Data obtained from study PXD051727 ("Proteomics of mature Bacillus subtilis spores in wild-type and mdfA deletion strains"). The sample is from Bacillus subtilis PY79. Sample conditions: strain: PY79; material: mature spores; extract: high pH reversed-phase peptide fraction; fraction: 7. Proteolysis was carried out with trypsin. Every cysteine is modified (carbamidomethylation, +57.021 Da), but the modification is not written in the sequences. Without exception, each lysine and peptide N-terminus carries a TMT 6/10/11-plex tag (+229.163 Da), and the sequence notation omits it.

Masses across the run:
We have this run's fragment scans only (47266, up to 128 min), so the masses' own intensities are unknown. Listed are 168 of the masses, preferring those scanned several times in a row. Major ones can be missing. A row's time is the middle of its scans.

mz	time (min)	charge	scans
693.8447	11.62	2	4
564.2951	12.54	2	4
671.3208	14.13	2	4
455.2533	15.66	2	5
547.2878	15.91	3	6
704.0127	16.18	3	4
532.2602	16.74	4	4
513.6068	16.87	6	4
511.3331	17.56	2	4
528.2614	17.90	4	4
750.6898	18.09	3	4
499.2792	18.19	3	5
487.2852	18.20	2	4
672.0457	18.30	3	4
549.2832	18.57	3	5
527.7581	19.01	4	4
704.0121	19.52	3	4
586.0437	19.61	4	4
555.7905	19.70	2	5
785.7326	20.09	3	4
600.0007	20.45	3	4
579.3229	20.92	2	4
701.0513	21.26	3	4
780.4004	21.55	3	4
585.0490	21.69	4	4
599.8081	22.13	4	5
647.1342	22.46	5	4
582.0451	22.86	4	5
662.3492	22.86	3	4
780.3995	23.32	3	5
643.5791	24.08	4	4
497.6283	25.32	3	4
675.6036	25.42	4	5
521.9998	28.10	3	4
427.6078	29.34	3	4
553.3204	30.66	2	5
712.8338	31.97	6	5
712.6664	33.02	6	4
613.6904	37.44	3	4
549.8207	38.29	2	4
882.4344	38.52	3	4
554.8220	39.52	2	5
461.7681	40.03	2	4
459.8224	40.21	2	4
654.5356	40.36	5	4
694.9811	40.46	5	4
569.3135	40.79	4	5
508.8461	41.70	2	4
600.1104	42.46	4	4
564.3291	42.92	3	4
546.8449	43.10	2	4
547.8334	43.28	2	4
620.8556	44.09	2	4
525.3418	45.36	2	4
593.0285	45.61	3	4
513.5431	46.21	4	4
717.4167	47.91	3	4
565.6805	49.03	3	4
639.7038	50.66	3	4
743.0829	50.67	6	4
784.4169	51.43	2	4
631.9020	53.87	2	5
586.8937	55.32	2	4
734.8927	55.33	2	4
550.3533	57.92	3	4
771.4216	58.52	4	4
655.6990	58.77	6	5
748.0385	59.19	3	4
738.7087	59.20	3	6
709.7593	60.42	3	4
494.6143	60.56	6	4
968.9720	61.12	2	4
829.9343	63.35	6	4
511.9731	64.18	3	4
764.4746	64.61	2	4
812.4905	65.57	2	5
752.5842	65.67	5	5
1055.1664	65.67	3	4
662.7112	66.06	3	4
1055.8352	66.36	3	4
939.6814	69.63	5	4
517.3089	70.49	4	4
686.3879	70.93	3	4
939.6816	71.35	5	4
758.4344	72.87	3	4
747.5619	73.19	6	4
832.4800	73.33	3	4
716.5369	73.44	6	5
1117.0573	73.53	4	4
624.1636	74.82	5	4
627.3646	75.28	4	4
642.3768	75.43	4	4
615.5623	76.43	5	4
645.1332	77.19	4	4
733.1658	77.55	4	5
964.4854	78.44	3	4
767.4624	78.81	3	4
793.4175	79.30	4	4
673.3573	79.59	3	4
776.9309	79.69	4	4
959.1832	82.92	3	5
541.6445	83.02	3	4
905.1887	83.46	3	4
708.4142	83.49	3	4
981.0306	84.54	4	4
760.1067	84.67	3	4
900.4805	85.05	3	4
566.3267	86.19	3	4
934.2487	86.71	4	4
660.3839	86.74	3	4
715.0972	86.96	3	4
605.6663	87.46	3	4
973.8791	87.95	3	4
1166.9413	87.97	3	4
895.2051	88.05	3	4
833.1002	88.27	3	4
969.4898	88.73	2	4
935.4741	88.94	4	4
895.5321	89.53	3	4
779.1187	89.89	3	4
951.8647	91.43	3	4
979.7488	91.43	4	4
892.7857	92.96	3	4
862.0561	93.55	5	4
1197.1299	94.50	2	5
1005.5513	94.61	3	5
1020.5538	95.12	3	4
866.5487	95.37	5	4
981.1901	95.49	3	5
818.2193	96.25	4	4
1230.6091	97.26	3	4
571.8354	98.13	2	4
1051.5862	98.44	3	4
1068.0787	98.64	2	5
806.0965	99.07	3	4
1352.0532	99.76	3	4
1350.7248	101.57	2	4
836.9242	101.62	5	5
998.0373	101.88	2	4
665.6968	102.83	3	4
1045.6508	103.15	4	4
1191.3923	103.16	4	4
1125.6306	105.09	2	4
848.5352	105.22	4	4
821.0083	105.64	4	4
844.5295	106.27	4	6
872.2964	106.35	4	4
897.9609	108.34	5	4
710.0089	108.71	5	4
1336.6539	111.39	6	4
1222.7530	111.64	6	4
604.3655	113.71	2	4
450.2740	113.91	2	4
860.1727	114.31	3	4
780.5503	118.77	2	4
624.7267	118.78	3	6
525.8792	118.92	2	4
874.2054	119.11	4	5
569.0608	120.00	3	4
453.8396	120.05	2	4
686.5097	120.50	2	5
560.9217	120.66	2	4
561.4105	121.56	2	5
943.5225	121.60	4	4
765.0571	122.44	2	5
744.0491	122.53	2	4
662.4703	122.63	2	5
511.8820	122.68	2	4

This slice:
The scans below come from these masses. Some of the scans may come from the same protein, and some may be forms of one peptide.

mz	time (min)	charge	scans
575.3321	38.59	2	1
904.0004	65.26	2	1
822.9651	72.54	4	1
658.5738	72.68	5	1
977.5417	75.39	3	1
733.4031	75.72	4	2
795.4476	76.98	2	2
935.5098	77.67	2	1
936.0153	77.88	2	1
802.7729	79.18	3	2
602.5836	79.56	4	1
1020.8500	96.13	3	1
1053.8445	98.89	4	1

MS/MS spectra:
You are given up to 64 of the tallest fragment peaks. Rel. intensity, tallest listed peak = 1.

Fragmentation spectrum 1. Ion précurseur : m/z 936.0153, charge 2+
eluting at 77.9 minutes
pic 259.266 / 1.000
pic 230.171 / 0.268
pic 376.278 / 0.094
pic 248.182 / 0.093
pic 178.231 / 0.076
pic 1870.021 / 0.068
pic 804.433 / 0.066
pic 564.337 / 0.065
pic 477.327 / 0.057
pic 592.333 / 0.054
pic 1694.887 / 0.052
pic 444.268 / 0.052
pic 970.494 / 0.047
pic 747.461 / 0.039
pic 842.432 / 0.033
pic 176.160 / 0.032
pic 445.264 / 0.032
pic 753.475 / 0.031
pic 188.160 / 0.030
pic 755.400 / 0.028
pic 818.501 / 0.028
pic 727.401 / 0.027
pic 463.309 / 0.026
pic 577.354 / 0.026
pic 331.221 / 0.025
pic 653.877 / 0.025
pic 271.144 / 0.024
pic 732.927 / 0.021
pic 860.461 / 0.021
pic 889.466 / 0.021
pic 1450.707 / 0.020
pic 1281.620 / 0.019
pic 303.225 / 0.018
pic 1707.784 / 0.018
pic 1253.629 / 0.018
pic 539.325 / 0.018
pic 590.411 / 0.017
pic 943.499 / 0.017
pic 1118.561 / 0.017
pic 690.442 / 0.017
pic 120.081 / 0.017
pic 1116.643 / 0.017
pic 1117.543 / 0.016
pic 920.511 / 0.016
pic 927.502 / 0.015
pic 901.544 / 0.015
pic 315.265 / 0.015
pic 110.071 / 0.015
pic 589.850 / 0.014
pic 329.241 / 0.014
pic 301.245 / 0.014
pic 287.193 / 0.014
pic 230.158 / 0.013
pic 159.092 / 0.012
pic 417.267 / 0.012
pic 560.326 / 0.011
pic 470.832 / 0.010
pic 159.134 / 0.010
Leading candidate: TNFYSQFYLTK with an M+1 precursor
Chance of being right: 0.99
Annotated peaks: 230.171 = intact tag; 376.278 = y1; 1870.021 = parent; 564.337 = a3; 477.327 = y2; 592.333 = b3; 970.494 = b6; 842.432 = b5; 445.264 = b2; 753.475 = y4; 755.400 = b4; 727.401 = a4; 331.221 = b1; 303.225 = a1; 590.411 = y3; 120.081 = immonium F; 417.267 = a2

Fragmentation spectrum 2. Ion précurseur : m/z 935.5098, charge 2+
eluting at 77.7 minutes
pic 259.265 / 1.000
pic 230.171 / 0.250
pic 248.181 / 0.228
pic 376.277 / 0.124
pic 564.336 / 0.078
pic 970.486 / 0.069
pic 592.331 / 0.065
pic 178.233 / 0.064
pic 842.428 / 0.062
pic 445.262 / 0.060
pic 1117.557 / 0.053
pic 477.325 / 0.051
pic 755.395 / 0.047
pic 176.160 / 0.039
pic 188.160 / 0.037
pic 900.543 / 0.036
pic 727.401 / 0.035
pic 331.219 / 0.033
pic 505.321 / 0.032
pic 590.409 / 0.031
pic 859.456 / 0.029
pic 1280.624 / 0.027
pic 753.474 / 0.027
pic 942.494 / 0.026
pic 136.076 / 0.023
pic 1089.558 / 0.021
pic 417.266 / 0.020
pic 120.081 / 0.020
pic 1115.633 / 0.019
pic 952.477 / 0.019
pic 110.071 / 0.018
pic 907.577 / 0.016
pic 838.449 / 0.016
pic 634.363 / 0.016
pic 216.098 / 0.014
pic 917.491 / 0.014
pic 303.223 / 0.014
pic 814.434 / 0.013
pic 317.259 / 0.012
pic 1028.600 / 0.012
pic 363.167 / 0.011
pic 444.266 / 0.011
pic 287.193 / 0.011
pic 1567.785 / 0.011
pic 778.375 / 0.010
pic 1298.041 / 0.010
Leading candidate: TNFYSQFYLTK
Chance of being right: 0.99
Annotated peaks: 230.171 = intact tag; 376.277 = y1; 564.336 = a3; 970.486 = b6; 592.331 = b3; 842.428 = b5; 445.262 = b2; 1117.557 = b7; 477.325 = y2; 755.395 = b4; 900.543 = y5; 727.401 = a4; 331.219 = b1; 590.409 = y3; 1280.624 = b8; 753.474 = y4; 942.494 = a6; 136.076 = immonium Y; 1089.558 = a7; 417.266 = a2; 120.081 = immonium F; 1115.633 = y7; 952.477 = b6-H2O; 303.223 = a1; 814.434 = a5; 1028.600 = y6; 363.167 = int(SQF)

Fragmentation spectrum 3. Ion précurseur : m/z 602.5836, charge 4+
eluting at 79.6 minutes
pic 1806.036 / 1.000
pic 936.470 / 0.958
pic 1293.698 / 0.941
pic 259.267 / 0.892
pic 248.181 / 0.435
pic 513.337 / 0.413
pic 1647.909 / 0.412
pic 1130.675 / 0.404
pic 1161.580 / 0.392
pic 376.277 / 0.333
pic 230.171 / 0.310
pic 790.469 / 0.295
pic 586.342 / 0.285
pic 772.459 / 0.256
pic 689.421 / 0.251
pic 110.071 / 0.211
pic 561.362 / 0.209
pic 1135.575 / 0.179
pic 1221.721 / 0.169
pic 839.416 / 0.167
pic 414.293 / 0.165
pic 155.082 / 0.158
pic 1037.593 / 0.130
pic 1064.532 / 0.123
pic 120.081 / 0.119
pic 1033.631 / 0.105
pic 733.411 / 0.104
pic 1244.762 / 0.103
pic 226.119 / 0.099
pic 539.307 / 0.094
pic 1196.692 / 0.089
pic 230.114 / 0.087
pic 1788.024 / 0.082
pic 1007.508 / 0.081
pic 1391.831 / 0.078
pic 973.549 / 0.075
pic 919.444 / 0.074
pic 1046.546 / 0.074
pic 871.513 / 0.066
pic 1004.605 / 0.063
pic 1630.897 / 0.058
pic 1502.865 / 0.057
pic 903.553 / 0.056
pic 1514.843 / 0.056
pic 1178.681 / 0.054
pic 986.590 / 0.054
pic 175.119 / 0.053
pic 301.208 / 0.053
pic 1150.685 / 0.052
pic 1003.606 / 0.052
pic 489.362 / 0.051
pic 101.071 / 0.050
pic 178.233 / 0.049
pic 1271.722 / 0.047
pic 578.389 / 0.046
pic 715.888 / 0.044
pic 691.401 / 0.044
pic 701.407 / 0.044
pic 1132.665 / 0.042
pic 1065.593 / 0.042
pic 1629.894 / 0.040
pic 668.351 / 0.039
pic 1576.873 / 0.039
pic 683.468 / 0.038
Leading candidate: ALFQTLTQLPGAPGNEHQVR with an M+1 precursor
Chance of being right: 0.99
Annotated peaks: 936.470 = y8; 1161.580 = y11; 230.171 = intact tag; 790.469 = b5; 772.459 = b5-H2O; 689.421 = b4; 110.071 = immonium H; 561.362 = b3; 839.416 = y7; 414.293 = b2; 1064.532 = y10; 120.081 = immonium F; 226.119 = int(PGA); 539.307 = y4; 1007.508 = y9; 919.444 = y8-NH3; 1004.605 = b7; 903.553 = b6; 986.590 = b7-H2O; 175.119 = y1; 301.208 = b1; 101.071 = immonium Q; 1132.665 = b8; 668.351 = y5

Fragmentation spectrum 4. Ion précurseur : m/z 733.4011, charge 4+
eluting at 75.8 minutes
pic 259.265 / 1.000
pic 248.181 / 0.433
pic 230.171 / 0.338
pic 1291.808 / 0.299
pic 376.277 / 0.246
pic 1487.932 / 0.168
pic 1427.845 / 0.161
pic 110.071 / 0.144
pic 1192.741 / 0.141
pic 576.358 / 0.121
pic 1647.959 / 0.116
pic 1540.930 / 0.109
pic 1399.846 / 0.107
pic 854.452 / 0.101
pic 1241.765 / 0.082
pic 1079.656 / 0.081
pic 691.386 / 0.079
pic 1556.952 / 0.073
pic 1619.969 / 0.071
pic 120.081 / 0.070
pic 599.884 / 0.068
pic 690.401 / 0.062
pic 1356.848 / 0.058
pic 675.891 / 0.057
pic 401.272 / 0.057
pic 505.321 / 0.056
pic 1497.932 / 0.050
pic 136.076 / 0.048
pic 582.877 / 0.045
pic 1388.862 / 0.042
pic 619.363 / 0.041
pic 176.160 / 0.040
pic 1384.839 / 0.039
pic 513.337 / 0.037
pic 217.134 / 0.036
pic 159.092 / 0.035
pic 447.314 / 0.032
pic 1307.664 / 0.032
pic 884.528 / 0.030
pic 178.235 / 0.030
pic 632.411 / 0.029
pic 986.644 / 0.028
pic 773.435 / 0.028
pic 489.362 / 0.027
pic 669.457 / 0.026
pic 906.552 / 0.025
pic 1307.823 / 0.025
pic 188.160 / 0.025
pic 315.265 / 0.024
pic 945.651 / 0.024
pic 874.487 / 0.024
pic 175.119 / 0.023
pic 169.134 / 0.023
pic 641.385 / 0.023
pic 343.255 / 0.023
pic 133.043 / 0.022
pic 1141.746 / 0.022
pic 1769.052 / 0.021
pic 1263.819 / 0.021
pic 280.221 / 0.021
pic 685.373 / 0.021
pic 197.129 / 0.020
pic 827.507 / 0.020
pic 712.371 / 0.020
Leading candidate: IGIRPGQQIVPVCPFTTM(+15.99)ANEK
Chance of being right: 0.90
Annotated peaks: 230.171 = intact tag; 1291.808 = b10; 376.277 = y1; 1487.932 = b12; 1192.741 = b9; 1647.959 = b13; 1079.656 = b8; 1619.969 = a13; 120.081 = immonium F; 690.401 = y4; 505.321 = y2; 1388.862 = b11; 619.363 = y3; 773.435 = y5-CH4SO; 669.457 = b4; 874.487 = y6-CH4SO; 343.255 = b1; 133.043 = immonium C(cam); 1263.819 = a10

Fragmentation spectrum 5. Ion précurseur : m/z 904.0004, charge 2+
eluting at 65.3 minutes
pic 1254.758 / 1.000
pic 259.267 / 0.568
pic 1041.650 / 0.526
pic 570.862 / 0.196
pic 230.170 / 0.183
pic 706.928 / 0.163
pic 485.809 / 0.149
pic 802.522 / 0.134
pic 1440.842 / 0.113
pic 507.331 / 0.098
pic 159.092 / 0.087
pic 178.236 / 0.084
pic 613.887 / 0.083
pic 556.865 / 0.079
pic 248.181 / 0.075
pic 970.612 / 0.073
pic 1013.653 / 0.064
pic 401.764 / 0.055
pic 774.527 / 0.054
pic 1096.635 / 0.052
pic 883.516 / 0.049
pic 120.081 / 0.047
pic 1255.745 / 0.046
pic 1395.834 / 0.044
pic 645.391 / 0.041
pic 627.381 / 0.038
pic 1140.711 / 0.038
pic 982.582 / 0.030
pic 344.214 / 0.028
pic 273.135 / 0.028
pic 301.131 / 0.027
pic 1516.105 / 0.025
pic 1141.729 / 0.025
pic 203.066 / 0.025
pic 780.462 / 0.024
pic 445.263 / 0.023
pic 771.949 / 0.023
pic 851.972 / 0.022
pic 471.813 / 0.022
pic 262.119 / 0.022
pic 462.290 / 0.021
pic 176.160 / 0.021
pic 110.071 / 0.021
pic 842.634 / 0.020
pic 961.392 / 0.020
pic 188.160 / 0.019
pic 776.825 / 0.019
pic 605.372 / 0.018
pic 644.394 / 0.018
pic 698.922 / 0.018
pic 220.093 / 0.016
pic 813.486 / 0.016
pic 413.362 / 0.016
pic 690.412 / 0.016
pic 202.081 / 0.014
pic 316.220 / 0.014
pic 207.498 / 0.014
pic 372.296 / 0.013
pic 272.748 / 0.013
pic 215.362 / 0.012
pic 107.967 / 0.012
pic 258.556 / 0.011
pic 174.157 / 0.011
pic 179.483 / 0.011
Leading candidate: NTKPAAVNWFNS
Chance of being right: 0.99
Annotated peaks: 1254.758 = b8; 1041.650 = b6; 570.862 = b7^2+; 230.170 = intact tag; 802.522 = b3; 1440.842 = b9; 159.092 = immonium W; 970.612 = b5; 1013.653 = a6; 774.527 = a3; 120.081 = immonium F; 1140.711 = b7; 344.214 = b1; 273.135 = int(NW-CO); 301.131 = int(NW); 203.066 = y2-NH3; 445.263 = b2; 262.119 = int(FN); 220.093 = y2; 202.081 = y2-H2O; 316.220 = a1

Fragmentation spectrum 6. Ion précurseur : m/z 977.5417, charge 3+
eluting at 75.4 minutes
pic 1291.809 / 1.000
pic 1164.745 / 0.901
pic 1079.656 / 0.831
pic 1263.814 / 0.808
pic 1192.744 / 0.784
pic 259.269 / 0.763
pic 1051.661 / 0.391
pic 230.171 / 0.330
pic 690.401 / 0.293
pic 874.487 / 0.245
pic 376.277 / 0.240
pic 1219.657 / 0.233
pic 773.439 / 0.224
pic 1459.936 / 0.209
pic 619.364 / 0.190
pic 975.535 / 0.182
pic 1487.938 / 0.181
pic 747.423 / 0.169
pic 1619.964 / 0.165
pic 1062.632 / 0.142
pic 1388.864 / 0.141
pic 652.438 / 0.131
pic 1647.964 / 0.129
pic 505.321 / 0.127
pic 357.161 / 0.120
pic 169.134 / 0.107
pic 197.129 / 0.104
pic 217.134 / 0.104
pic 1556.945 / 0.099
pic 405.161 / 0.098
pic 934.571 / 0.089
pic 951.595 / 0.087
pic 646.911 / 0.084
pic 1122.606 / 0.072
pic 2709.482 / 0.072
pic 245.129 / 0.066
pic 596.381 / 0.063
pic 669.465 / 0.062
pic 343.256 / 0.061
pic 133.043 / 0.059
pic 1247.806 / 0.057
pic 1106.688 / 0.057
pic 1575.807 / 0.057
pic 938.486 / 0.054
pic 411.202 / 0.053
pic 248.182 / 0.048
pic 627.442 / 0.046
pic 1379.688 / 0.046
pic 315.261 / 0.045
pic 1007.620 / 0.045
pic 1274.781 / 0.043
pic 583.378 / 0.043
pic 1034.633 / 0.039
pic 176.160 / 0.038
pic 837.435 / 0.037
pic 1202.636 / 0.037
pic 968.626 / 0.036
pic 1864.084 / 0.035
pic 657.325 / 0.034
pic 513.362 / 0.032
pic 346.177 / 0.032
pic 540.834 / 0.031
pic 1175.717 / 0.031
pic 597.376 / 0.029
The same neutral mass as scan 4, in a different charge state and at about the same time. The peaks in common include that scan's b10, b11, b12, b13, y1, y2, y3 and y4.
Leading candidate: IGIRPGQQIVPVCPFTTM(+15.99)ANEK
Chance of being right: 0.99
Annotated peaks: 1291.809 = b10; 1164.745 = a9; 1079.656 = b8; 1263.814 = a10; 1192.744 = b9; 1051.661 = a8; 230.171 = intact tag; 690.401 = y4; 874.487 = y6-CH4SO; 376.277 = y1; 1219.657 = y9-CH4SO; 773.439 = y5-CH4SO; 1459.936 = a12; 619.364 = y3; 975.535 = y7-CH4SO; 1487.938 = b12; 1619.964 = a13; 1062.632 = b8-NH3; 1388.864 = b11; 652.438 = b4-NH3; 1647.964 = b13; 505.321 = y2; 357.161 = int(PVC); 169.134 = int(VP-CO); 197.129 = int(VP); 217.134 = int(PF-CO); 405.161 = int(CPF); 934.571 = b7-NH3; 951.595 = b7; 1122.606 = y8-CH4SO; 245.129 = int(PF); 669.465 = b4; 343.256 = b1; 133.043 = immonium C(cam); 1575.807 = y12-CH4SO; 938.486 = y6; 411.202 = int(PGQQ); 1379.688 = y10-CH4SO; 315.261 = a1; 1274.781 = b10-NH3; 837.435 = y5; 513.362 = b3; 346.177 = int(PFT); 1175.717 = b9-NH3

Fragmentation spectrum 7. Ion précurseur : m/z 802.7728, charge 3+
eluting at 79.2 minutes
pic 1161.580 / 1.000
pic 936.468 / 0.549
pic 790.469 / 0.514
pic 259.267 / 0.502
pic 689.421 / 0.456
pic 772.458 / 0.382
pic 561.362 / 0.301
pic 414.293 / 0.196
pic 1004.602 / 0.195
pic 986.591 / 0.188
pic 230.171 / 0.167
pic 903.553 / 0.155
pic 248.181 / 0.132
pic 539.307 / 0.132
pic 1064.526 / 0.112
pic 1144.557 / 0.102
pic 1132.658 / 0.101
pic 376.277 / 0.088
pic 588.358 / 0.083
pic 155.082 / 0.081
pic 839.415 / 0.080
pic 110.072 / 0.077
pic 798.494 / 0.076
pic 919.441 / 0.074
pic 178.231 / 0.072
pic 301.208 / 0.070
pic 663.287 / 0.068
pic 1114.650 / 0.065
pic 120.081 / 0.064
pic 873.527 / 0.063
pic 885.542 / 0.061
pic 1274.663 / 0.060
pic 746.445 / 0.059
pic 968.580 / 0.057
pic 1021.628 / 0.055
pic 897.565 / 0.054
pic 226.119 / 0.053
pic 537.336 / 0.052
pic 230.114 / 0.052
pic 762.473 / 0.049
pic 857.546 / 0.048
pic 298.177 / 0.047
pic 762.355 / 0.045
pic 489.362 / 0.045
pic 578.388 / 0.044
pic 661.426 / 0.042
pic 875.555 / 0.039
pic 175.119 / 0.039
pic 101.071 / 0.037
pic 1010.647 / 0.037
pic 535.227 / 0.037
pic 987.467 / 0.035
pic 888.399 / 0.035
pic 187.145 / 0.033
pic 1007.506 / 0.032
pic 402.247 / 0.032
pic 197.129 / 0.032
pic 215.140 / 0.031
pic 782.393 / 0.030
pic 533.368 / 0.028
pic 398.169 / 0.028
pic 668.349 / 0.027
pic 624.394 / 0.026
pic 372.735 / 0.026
Leading candidate: ALFQTLTQLPGAPGNEHQVR
Chance of being right: 0.99
Annotated peaks: 1161.580 = y11; 936.468 = y8; 790.469 = b5; 689.421 = b4; 772.458 = b5-H2O; 561.362 = b3; 414.293 = b2; 1004.602 = b7; 986.591 = b7-H2O; 230.171 = intact tag; 903.553 = b6; 539.307 = y4; 1064.526 = y10; 1144.557 = y11-NH3; 1132.658 = b8; 155.082 = int(PG); 839.415 = y7; 110.072 = immonium H; 919.441 = y8-NH3; 301.208 = b1; 663.287 = int(PGNEHQ); 1114.650 = b8-H2O; 120.081 = immonium F; 885.542 = b6-H2O; 1274.663 = y12; 226.119 = int(PGA); 230.114 = int(QT); 762.473 = a5; 661.426 = a4; 875.555 = a6; 175.119 = y1; 101.071 = immonium Q; 535.227 = int(PGNEH); 187.145 = int(TL-CO); 1007.506 = y9; 402.247 = y3; 197.129 = int(TL-H2O); 215.140 = int(TL); 782.393 = y6; 533.368 = a3; 398.169 = int(PGNE); 668.349 = y5
Another precursor seems to contribute: STGLPLVLHGGTGIPTADIK (3+, m/z 802.48): 376.277 = y1; 489.362 = y2; 588.358 = b4; 798.494 = b6; 873.527 = y6; 897.565 = b7; 1010.647 = b8

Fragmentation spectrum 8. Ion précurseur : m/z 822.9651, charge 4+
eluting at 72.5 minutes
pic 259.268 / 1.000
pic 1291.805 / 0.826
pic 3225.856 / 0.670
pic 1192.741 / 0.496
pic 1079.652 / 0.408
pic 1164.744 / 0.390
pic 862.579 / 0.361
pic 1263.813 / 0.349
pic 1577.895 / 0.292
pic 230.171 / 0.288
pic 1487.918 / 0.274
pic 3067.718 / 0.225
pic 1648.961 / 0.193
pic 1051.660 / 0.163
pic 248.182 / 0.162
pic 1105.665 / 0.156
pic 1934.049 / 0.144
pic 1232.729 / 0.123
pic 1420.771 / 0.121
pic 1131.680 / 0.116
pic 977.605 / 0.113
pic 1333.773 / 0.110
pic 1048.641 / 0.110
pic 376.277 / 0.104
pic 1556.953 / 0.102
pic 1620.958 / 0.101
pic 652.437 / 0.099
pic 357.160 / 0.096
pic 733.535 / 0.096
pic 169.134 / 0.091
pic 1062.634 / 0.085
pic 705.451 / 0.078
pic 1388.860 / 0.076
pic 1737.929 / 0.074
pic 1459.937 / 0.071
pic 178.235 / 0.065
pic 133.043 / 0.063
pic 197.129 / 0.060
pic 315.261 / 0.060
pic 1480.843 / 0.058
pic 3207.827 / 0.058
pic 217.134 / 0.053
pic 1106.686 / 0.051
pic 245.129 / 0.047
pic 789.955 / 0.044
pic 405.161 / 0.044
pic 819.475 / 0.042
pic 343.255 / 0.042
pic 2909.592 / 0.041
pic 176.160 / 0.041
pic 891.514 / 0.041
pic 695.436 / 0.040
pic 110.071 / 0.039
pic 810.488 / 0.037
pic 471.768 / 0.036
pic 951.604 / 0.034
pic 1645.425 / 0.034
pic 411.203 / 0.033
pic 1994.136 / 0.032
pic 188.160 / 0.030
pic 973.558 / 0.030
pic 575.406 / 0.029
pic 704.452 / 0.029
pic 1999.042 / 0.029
Compared with scan 6, the neutral mass is about 358.23 Da heavier. Shared peaks include that scan's b1, b7, b8, b9, b10, b11, b12 and y1. Moved by the same mass: scan 6's y3 to 977.605 (y4 here), y4 to 1048.641 (y5 here).
Leading candidate: IGIRPGQQIVPVCPFTTM(+15.99)AN(+0.98)EKK
Chance of being right: 0.90
Annotated peaks: 1291.805 = b10; 1192.741 = b9; 1079.652 = b8; 1164.744 = a9; 862.579 = y3; 1263.813 = a10; 1577.895 = y10-CH4SO; 230.171 = intact tag; 1487.918 = b12; 1051.660 = a8; 1934.049 = y13-CH4SO; 1232.729 = y7-CH4SO; 1131.680 = y6-CH4SO; 977.605 = y4; 1333.773 = y8-CH4SO; 1048.641 = y5; 376.277 = y1; 652.437 = b4-NH3; 357.160 = int(PVC); 733.535 = y2; 1062.634 = b8-NH3; 1388.860 = b11; 1737.929 = y11-CH4SO; 1459.937 = a12; 133.043 = immonium C(cam); 315.261 = a1; 1480.843 = y9-CH4SO; 405.161 = int(CPF); 343.255 = b1; 951.604 = b7; 411.203 = int(PGQQ)

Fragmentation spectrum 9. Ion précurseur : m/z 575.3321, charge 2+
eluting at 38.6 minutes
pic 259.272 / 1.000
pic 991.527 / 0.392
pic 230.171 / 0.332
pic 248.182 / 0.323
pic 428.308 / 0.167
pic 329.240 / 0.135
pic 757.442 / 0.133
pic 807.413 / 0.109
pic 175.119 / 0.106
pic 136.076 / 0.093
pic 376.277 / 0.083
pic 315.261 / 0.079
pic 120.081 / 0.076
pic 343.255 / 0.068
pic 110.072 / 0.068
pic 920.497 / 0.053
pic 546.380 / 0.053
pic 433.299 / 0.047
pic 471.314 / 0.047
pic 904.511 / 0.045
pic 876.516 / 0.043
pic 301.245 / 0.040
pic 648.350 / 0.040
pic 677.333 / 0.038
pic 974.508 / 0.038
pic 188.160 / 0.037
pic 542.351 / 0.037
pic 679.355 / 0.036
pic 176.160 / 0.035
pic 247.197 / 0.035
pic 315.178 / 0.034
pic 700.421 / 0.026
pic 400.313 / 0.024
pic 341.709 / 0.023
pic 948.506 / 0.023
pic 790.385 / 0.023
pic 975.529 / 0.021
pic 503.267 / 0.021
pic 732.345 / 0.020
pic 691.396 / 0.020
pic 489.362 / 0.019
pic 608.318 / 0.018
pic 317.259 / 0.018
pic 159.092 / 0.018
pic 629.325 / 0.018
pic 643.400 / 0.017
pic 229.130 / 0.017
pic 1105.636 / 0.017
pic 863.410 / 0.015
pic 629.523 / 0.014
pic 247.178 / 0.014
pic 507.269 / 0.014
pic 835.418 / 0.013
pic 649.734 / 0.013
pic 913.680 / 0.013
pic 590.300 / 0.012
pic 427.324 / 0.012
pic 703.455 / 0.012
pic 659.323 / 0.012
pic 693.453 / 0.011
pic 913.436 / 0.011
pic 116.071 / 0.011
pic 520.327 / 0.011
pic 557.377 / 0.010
Leading candidate: IQATGGFAR
Chance of being right: 0.99
Annotated peaks: 230.171 = intact tag; 757.442 = b6; 807.413 = y8; 175.119 = y1; 315.261 = a1; 120.081 = immonium F; 343.255 = b1; 471.314 = b2; 904.511 = b7; 876.516 = a7; 542.351 = b3; 679.355 = y7; 700.421 = b5; 790.385 = y8-NH3; 608.318 = y6; 643.400 = b4; 229.130 = y2-NH3; 507.269 = y5; 590.300 = y6-H2O

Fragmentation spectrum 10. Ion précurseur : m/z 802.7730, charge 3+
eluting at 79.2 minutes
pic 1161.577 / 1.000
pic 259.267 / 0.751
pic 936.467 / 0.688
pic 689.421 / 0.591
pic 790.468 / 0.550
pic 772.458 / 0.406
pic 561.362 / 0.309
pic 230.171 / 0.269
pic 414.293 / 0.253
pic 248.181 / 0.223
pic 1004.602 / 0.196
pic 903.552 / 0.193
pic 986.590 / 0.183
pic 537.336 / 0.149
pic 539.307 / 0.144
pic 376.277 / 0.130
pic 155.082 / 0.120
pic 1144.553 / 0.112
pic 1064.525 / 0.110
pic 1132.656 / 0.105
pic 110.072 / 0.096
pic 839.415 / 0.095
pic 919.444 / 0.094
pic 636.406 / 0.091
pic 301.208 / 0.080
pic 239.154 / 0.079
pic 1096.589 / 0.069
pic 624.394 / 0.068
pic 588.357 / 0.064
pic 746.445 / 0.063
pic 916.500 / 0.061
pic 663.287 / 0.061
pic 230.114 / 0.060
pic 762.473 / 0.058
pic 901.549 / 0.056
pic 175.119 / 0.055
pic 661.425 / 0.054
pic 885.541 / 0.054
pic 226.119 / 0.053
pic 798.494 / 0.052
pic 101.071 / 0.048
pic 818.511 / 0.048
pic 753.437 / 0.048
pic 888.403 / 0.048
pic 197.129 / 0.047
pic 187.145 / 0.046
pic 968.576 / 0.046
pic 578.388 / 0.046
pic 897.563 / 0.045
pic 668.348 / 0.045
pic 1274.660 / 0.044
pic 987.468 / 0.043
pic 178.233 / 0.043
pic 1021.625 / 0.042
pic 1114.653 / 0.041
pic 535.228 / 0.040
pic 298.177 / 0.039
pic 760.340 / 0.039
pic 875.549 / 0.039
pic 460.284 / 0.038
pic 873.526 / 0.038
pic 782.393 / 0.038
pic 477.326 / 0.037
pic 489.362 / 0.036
Same precursor as scan 7 and at about the same time. Shared peaks include that scan's y4, y5, y6, y7, y8, y10, y11 and y12.
Leading candidate: ALFQTLTQLPGAPGNEHQVR
Chance of being right: 0.99
Annotated peaks: 1161.577 = y11; 936.467 = y8; 689.421 = b4; 790.468 = b5; 772.458 = b5-H2O; 561.362 = b3; 230.171 = intact tag; 414.293 = b2; 1004.602 = b7; 903.552 = b6; 986.590 = b7-H2O; 539.307 = y4; 155.082 = int(PG); 1144.553 = y11-NH3; 1064.525 = y10; 1132.656 = b8; 110.072 = immonium H; 839.415 = y7; 919.444 = y8-NH3; 301.208 = b1; 663.287 = int(PGNEHQ); 230.114 = int(QT); 762.473 = a5; 175.119 = y1; 661.425 = a4; 885.541 = b6-H2O; 226.119 = int(PGA); 101.071 = immonium Q; 668.348 = y5; 1274.660 = y12; 1114.653 = b8-H2O; 535.228 = int(PGNEH); 782.393 = y6
Another precursor seems to contribute: STGLPLVLHGGTGIPTADIK (3+, m/z 802.48): 376.277 = y1; 489.362 = y2; 588.357 = b4; 798.494 = b6; 873.526 = y6; 897.563 = b7

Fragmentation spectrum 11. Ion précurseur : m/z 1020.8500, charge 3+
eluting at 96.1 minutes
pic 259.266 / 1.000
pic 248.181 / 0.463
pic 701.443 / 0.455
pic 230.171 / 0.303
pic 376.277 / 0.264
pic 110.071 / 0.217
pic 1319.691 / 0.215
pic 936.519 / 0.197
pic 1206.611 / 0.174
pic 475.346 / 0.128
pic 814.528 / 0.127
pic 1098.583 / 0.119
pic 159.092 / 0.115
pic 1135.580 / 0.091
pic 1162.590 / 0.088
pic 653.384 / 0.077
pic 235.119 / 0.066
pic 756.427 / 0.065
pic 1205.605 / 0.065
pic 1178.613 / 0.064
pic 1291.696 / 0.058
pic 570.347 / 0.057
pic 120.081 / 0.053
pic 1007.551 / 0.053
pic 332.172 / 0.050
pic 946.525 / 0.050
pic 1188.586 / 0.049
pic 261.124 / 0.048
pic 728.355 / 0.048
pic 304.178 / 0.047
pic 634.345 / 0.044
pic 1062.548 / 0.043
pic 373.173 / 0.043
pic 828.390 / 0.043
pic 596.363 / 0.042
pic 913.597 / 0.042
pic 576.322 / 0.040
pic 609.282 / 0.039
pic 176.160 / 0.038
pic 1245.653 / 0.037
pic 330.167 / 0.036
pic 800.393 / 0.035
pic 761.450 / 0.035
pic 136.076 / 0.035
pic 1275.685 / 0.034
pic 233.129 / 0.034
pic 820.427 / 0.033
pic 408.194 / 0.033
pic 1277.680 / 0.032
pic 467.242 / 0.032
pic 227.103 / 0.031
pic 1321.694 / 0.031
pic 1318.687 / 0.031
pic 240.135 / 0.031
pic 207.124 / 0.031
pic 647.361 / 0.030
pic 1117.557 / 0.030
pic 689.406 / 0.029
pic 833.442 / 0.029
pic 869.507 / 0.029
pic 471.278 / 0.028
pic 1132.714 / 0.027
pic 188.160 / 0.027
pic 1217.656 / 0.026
Leading candidate: M(+15.99)GTVWINDFHPYFAQAPWGGYK with an M+1 precursor
Chance of being right: 0.90
Annotated peaks: 230.171 = intact tag; 376.277 = y1; 110.071 = immonium H; 936.519 = y6; 1098.583 = b8-CH4SO; 159.092 = immonium W; 1162.590 = b8; 653.384 = y4; 756.427 = b5-CH4SO; 570.347 = b4-CH4SO; 120.081 = immonium F; 1007.551 = y7; 634.345 = b4; 596.363 = y3; 1245.653 = b9-CH4SO; 136.076 = immonium Y; 820.427 = b5; 408.194 = int(PYF); 869.507 = b6-CH4SO; 471.278 = b3-CH4SO

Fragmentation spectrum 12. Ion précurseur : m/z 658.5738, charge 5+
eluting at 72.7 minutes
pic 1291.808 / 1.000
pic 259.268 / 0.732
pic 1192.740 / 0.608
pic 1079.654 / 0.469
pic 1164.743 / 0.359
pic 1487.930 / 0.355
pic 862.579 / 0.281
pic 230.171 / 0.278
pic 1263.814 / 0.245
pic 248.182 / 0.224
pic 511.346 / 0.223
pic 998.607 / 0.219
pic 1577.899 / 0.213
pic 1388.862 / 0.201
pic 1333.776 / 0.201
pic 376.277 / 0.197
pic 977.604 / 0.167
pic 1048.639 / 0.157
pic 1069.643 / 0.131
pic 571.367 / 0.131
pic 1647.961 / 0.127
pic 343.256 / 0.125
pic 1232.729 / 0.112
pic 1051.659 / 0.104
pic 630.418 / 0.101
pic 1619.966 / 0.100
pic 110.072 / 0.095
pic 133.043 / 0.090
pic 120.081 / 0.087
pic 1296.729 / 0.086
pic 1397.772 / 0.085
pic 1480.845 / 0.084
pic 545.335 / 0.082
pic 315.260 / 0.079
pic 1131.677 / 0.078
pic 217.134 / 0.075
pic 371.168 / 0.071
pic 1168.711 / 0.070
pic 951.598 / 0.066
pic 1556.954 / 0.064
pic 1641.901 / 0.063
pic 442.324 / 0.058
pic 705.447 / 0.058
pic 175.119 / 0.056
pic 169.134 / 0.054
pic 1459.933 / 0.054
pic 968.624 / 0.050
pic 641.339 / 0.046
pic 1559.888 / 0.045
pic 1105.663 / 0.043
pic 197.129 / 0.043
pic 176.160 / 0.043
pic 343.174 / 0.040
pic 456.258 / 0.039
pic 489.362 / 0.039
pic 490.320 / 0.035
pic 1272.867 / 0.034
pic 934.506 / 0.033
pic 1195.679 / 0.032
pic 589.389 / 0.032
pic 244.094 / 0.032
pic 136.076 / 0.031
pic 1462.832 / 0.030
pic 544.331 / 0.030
The same neutral mass as scan 8, at another charge and at about the same time. The peaks in common include scan 8's b9, b10, b11, b12, y1, y3, y4 and y5.
Leading candidate: IGIRPGQQIVPVCPFTTM(+15.99)AN(+0.98)EKK
Chance of being right: 0.99
Annotated peaks: 1291.808 = b10; 1192.740 = b9; 1079.654 = b8; 1164.743 = a9; 1487.930 = b12; 862.579 = y3; 230.171 = intact tag; 1263.814 = a10; 1577.899 = y10-CH4SO; 1388.862 = b11; 1333.776 = y8-CH4SO; 376.277 = y1; 977.604 = y4; 1048.639 = y5; 1647.961 = b13; 343.256 = b1; 1232.729 = y7-CH4SO; 1051.659 = a8; 1619.966 = a13; 133.043 = immonium C(cam); 120.081 = immonium F; 1296.729 = y7; 1397.772 = y8; 1480.845 = y9-CH4SO; 315.260 = a1; 1131.677 = y6-CH4SO; 951.598 = b7; 1641.901 = y10; 169.134 = int(VP-CO); 1459.933 = a12; 197.129 = int(VP); 1195.679 = y6

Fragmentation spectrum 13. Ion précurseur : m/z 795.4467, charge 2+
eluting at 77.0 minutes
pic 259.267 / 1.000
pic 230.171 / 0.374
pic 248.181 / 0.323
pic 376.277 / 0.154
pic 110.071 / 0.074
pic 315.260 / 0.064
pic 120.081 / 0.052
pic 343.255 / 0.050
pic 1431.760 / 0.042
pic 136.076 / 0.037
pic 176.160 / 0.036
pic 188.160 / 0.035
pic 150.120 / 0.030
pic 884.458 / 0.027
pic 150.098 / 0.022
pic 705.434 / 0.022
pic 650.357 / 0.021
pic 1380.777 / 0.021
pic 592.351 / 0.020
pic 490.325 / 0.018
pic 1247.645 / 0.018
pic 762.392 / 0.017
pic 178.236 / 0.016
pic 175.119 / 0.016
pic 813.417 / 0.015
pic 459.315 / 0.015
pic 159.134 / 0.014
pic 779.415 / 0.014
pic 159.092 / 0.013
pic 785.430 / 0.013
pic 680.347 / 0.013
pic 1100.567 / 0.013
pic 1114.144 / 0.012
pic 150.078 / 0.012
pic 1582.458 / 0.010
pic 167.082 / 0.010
Leading candidate: IFCYALTDK with an M+1 precursor
Chance of being right: 0.99
Annotated peaks: 230.171 = intact tag; 376.277 = y1; 315.260 = a1; 120.081 = immonium F; 343.255 = b1; 136.076 = immonium Y; 884.458 = b5; 705.434 = y4; 650.357 = b3; 592.351 = y3; 490.325 = b2; 813.417 = b4

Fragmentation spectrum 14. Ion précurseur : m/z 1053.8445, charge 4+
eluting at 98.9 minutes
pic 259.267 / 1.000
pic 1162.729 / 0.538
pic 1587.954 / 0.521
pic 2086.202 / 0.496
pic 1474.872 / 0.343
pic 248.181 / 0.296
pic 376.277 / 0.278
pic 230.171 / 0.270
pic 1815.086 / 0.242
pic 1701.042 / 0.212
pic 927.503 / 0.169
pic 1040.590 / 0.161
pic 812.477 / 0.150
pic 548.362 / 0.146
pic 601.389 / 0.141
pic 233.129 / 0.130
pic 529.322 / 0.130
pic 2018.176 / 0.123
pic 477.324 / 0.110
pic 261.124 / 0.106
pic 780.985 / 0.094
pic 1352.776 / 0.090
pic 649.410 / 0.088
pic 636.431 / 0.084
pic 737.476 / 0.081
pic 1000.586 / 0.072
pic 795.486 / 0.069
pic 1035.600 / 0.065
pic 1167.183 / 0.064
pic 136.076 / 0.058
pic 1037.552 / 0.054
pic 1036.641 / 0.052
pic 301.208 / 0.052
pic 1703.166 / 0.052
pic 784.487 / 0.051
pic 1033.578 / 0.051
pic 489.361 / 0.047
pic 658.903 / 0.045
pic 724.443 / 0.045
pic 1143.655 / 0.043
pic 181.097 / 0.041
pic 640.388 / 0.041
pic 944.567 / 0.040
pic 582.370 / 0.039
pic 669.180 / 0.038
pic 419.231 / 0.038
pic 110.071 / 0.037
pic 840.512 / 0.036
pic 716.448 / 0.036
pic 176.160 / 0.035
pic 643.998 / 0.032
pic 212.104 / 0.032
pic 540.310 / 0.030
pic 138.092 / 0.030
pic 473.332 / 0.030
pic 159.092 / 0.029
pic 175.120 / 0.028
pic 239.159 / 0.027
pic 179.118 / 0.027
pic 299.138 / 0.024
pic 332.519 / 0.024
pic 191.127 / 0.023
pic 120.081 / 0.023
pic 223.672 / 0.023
Leading candidate: AIDYLKPGSAIINTTSINPYVGNPTLIDYTATK
Chance of being right: 0.90
Annotated peaks: 1162.729 = b6; 1587.954 = b11; 2086.202 = b16-H2O; 1474.872 = b10; 376.277 = y1; 230.171 = intact tag; 1815.086 = b13; 1701.042 = b12; 927.503 = y6; 1040.590 = y7; 812.477 = y5; 548.362 = y3; 233.129 = int(PY-CO); 529.322 = b3; 477.324 = y2; 261.124 = int(PY); 649.410 = y4; 1000.586 = b15-NH3^2+; 136.076 = immonium Y; 301.208 = b1; 658.903 = b8^2+; 212.104 = int(NP)

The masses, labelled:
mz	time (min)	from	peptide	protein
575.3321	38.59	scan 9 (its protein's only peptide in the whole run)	IQATGGFAR	gntK (rests on one peptide)
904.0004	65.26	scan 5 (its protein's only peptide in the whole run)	NTKPAAVNWFNS	gbsA (rests on one peptide)
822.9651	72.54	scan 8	IGIRPGQQIVPVCPFTTM(+15.99)AN(+0.98)EKK	ytoP
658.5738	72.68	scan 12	IGIRPGQQIVPVCPFTTM(+15.99)AN(+0.98)EKK	ytoP
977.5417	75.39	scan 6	IGIRPGQQIVPVCPFTTM(+15.99)ANEK	ytoP
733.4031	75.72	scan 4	IGIRPGQQIVPVCPFTTM(+15.99)ANEK	ytoP
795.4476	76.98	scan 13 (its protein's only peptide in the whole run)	IFCYALTDK with an M+1 precursor	gntK (rests on one peptide)
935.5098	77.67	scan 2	TNFYSQFYLTK	ydaD
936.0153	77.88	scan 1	TNFYSQFYLTK with an M+1 precursor	ydaD
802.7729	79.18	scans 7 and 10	ALFQTLTQLPGAPGNEHQVR	ytoP
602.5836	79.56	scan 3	ALFQTLTQLPGAPGNEHQVR with an M+1 precursor	ytoP
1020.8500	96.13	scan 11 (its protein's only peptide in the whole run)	M(+15.99)GTVWINDFHPYFAQAPWGGYK with an M+1 precursor	gbsA (rests on one peptide)
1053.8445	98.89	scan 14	AIDYLKPGSAIINTTSINPYVGNPTLIDYTATK	ydaD

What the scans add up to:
- Scans 1, 2 and 14: 2 peptides of General stress protein 39 (ydaD, P80873). These scans cover residues 151-161 and 163-195 of its 286 residues.
- Scans 3, 4, 6, 7, 8, 10 and 12: 3 peptides of Putative aminopeptidase YtoP (ytoP, O34924). These scans cover residues 7-26 and 151-173 of its 357 residues.
- Scans 5 and 11: 2 peptides of Betaine aldehyde dehydrogenase (gbsA, P71016). These scans cover residues 433-454 and 479-490 of its 490 residues.
- Scans 9 and 13: 2 peptides of Gluconokinase (gntK, P12011). These scans cover residues 280-288 and 407-415 of its 513 residues.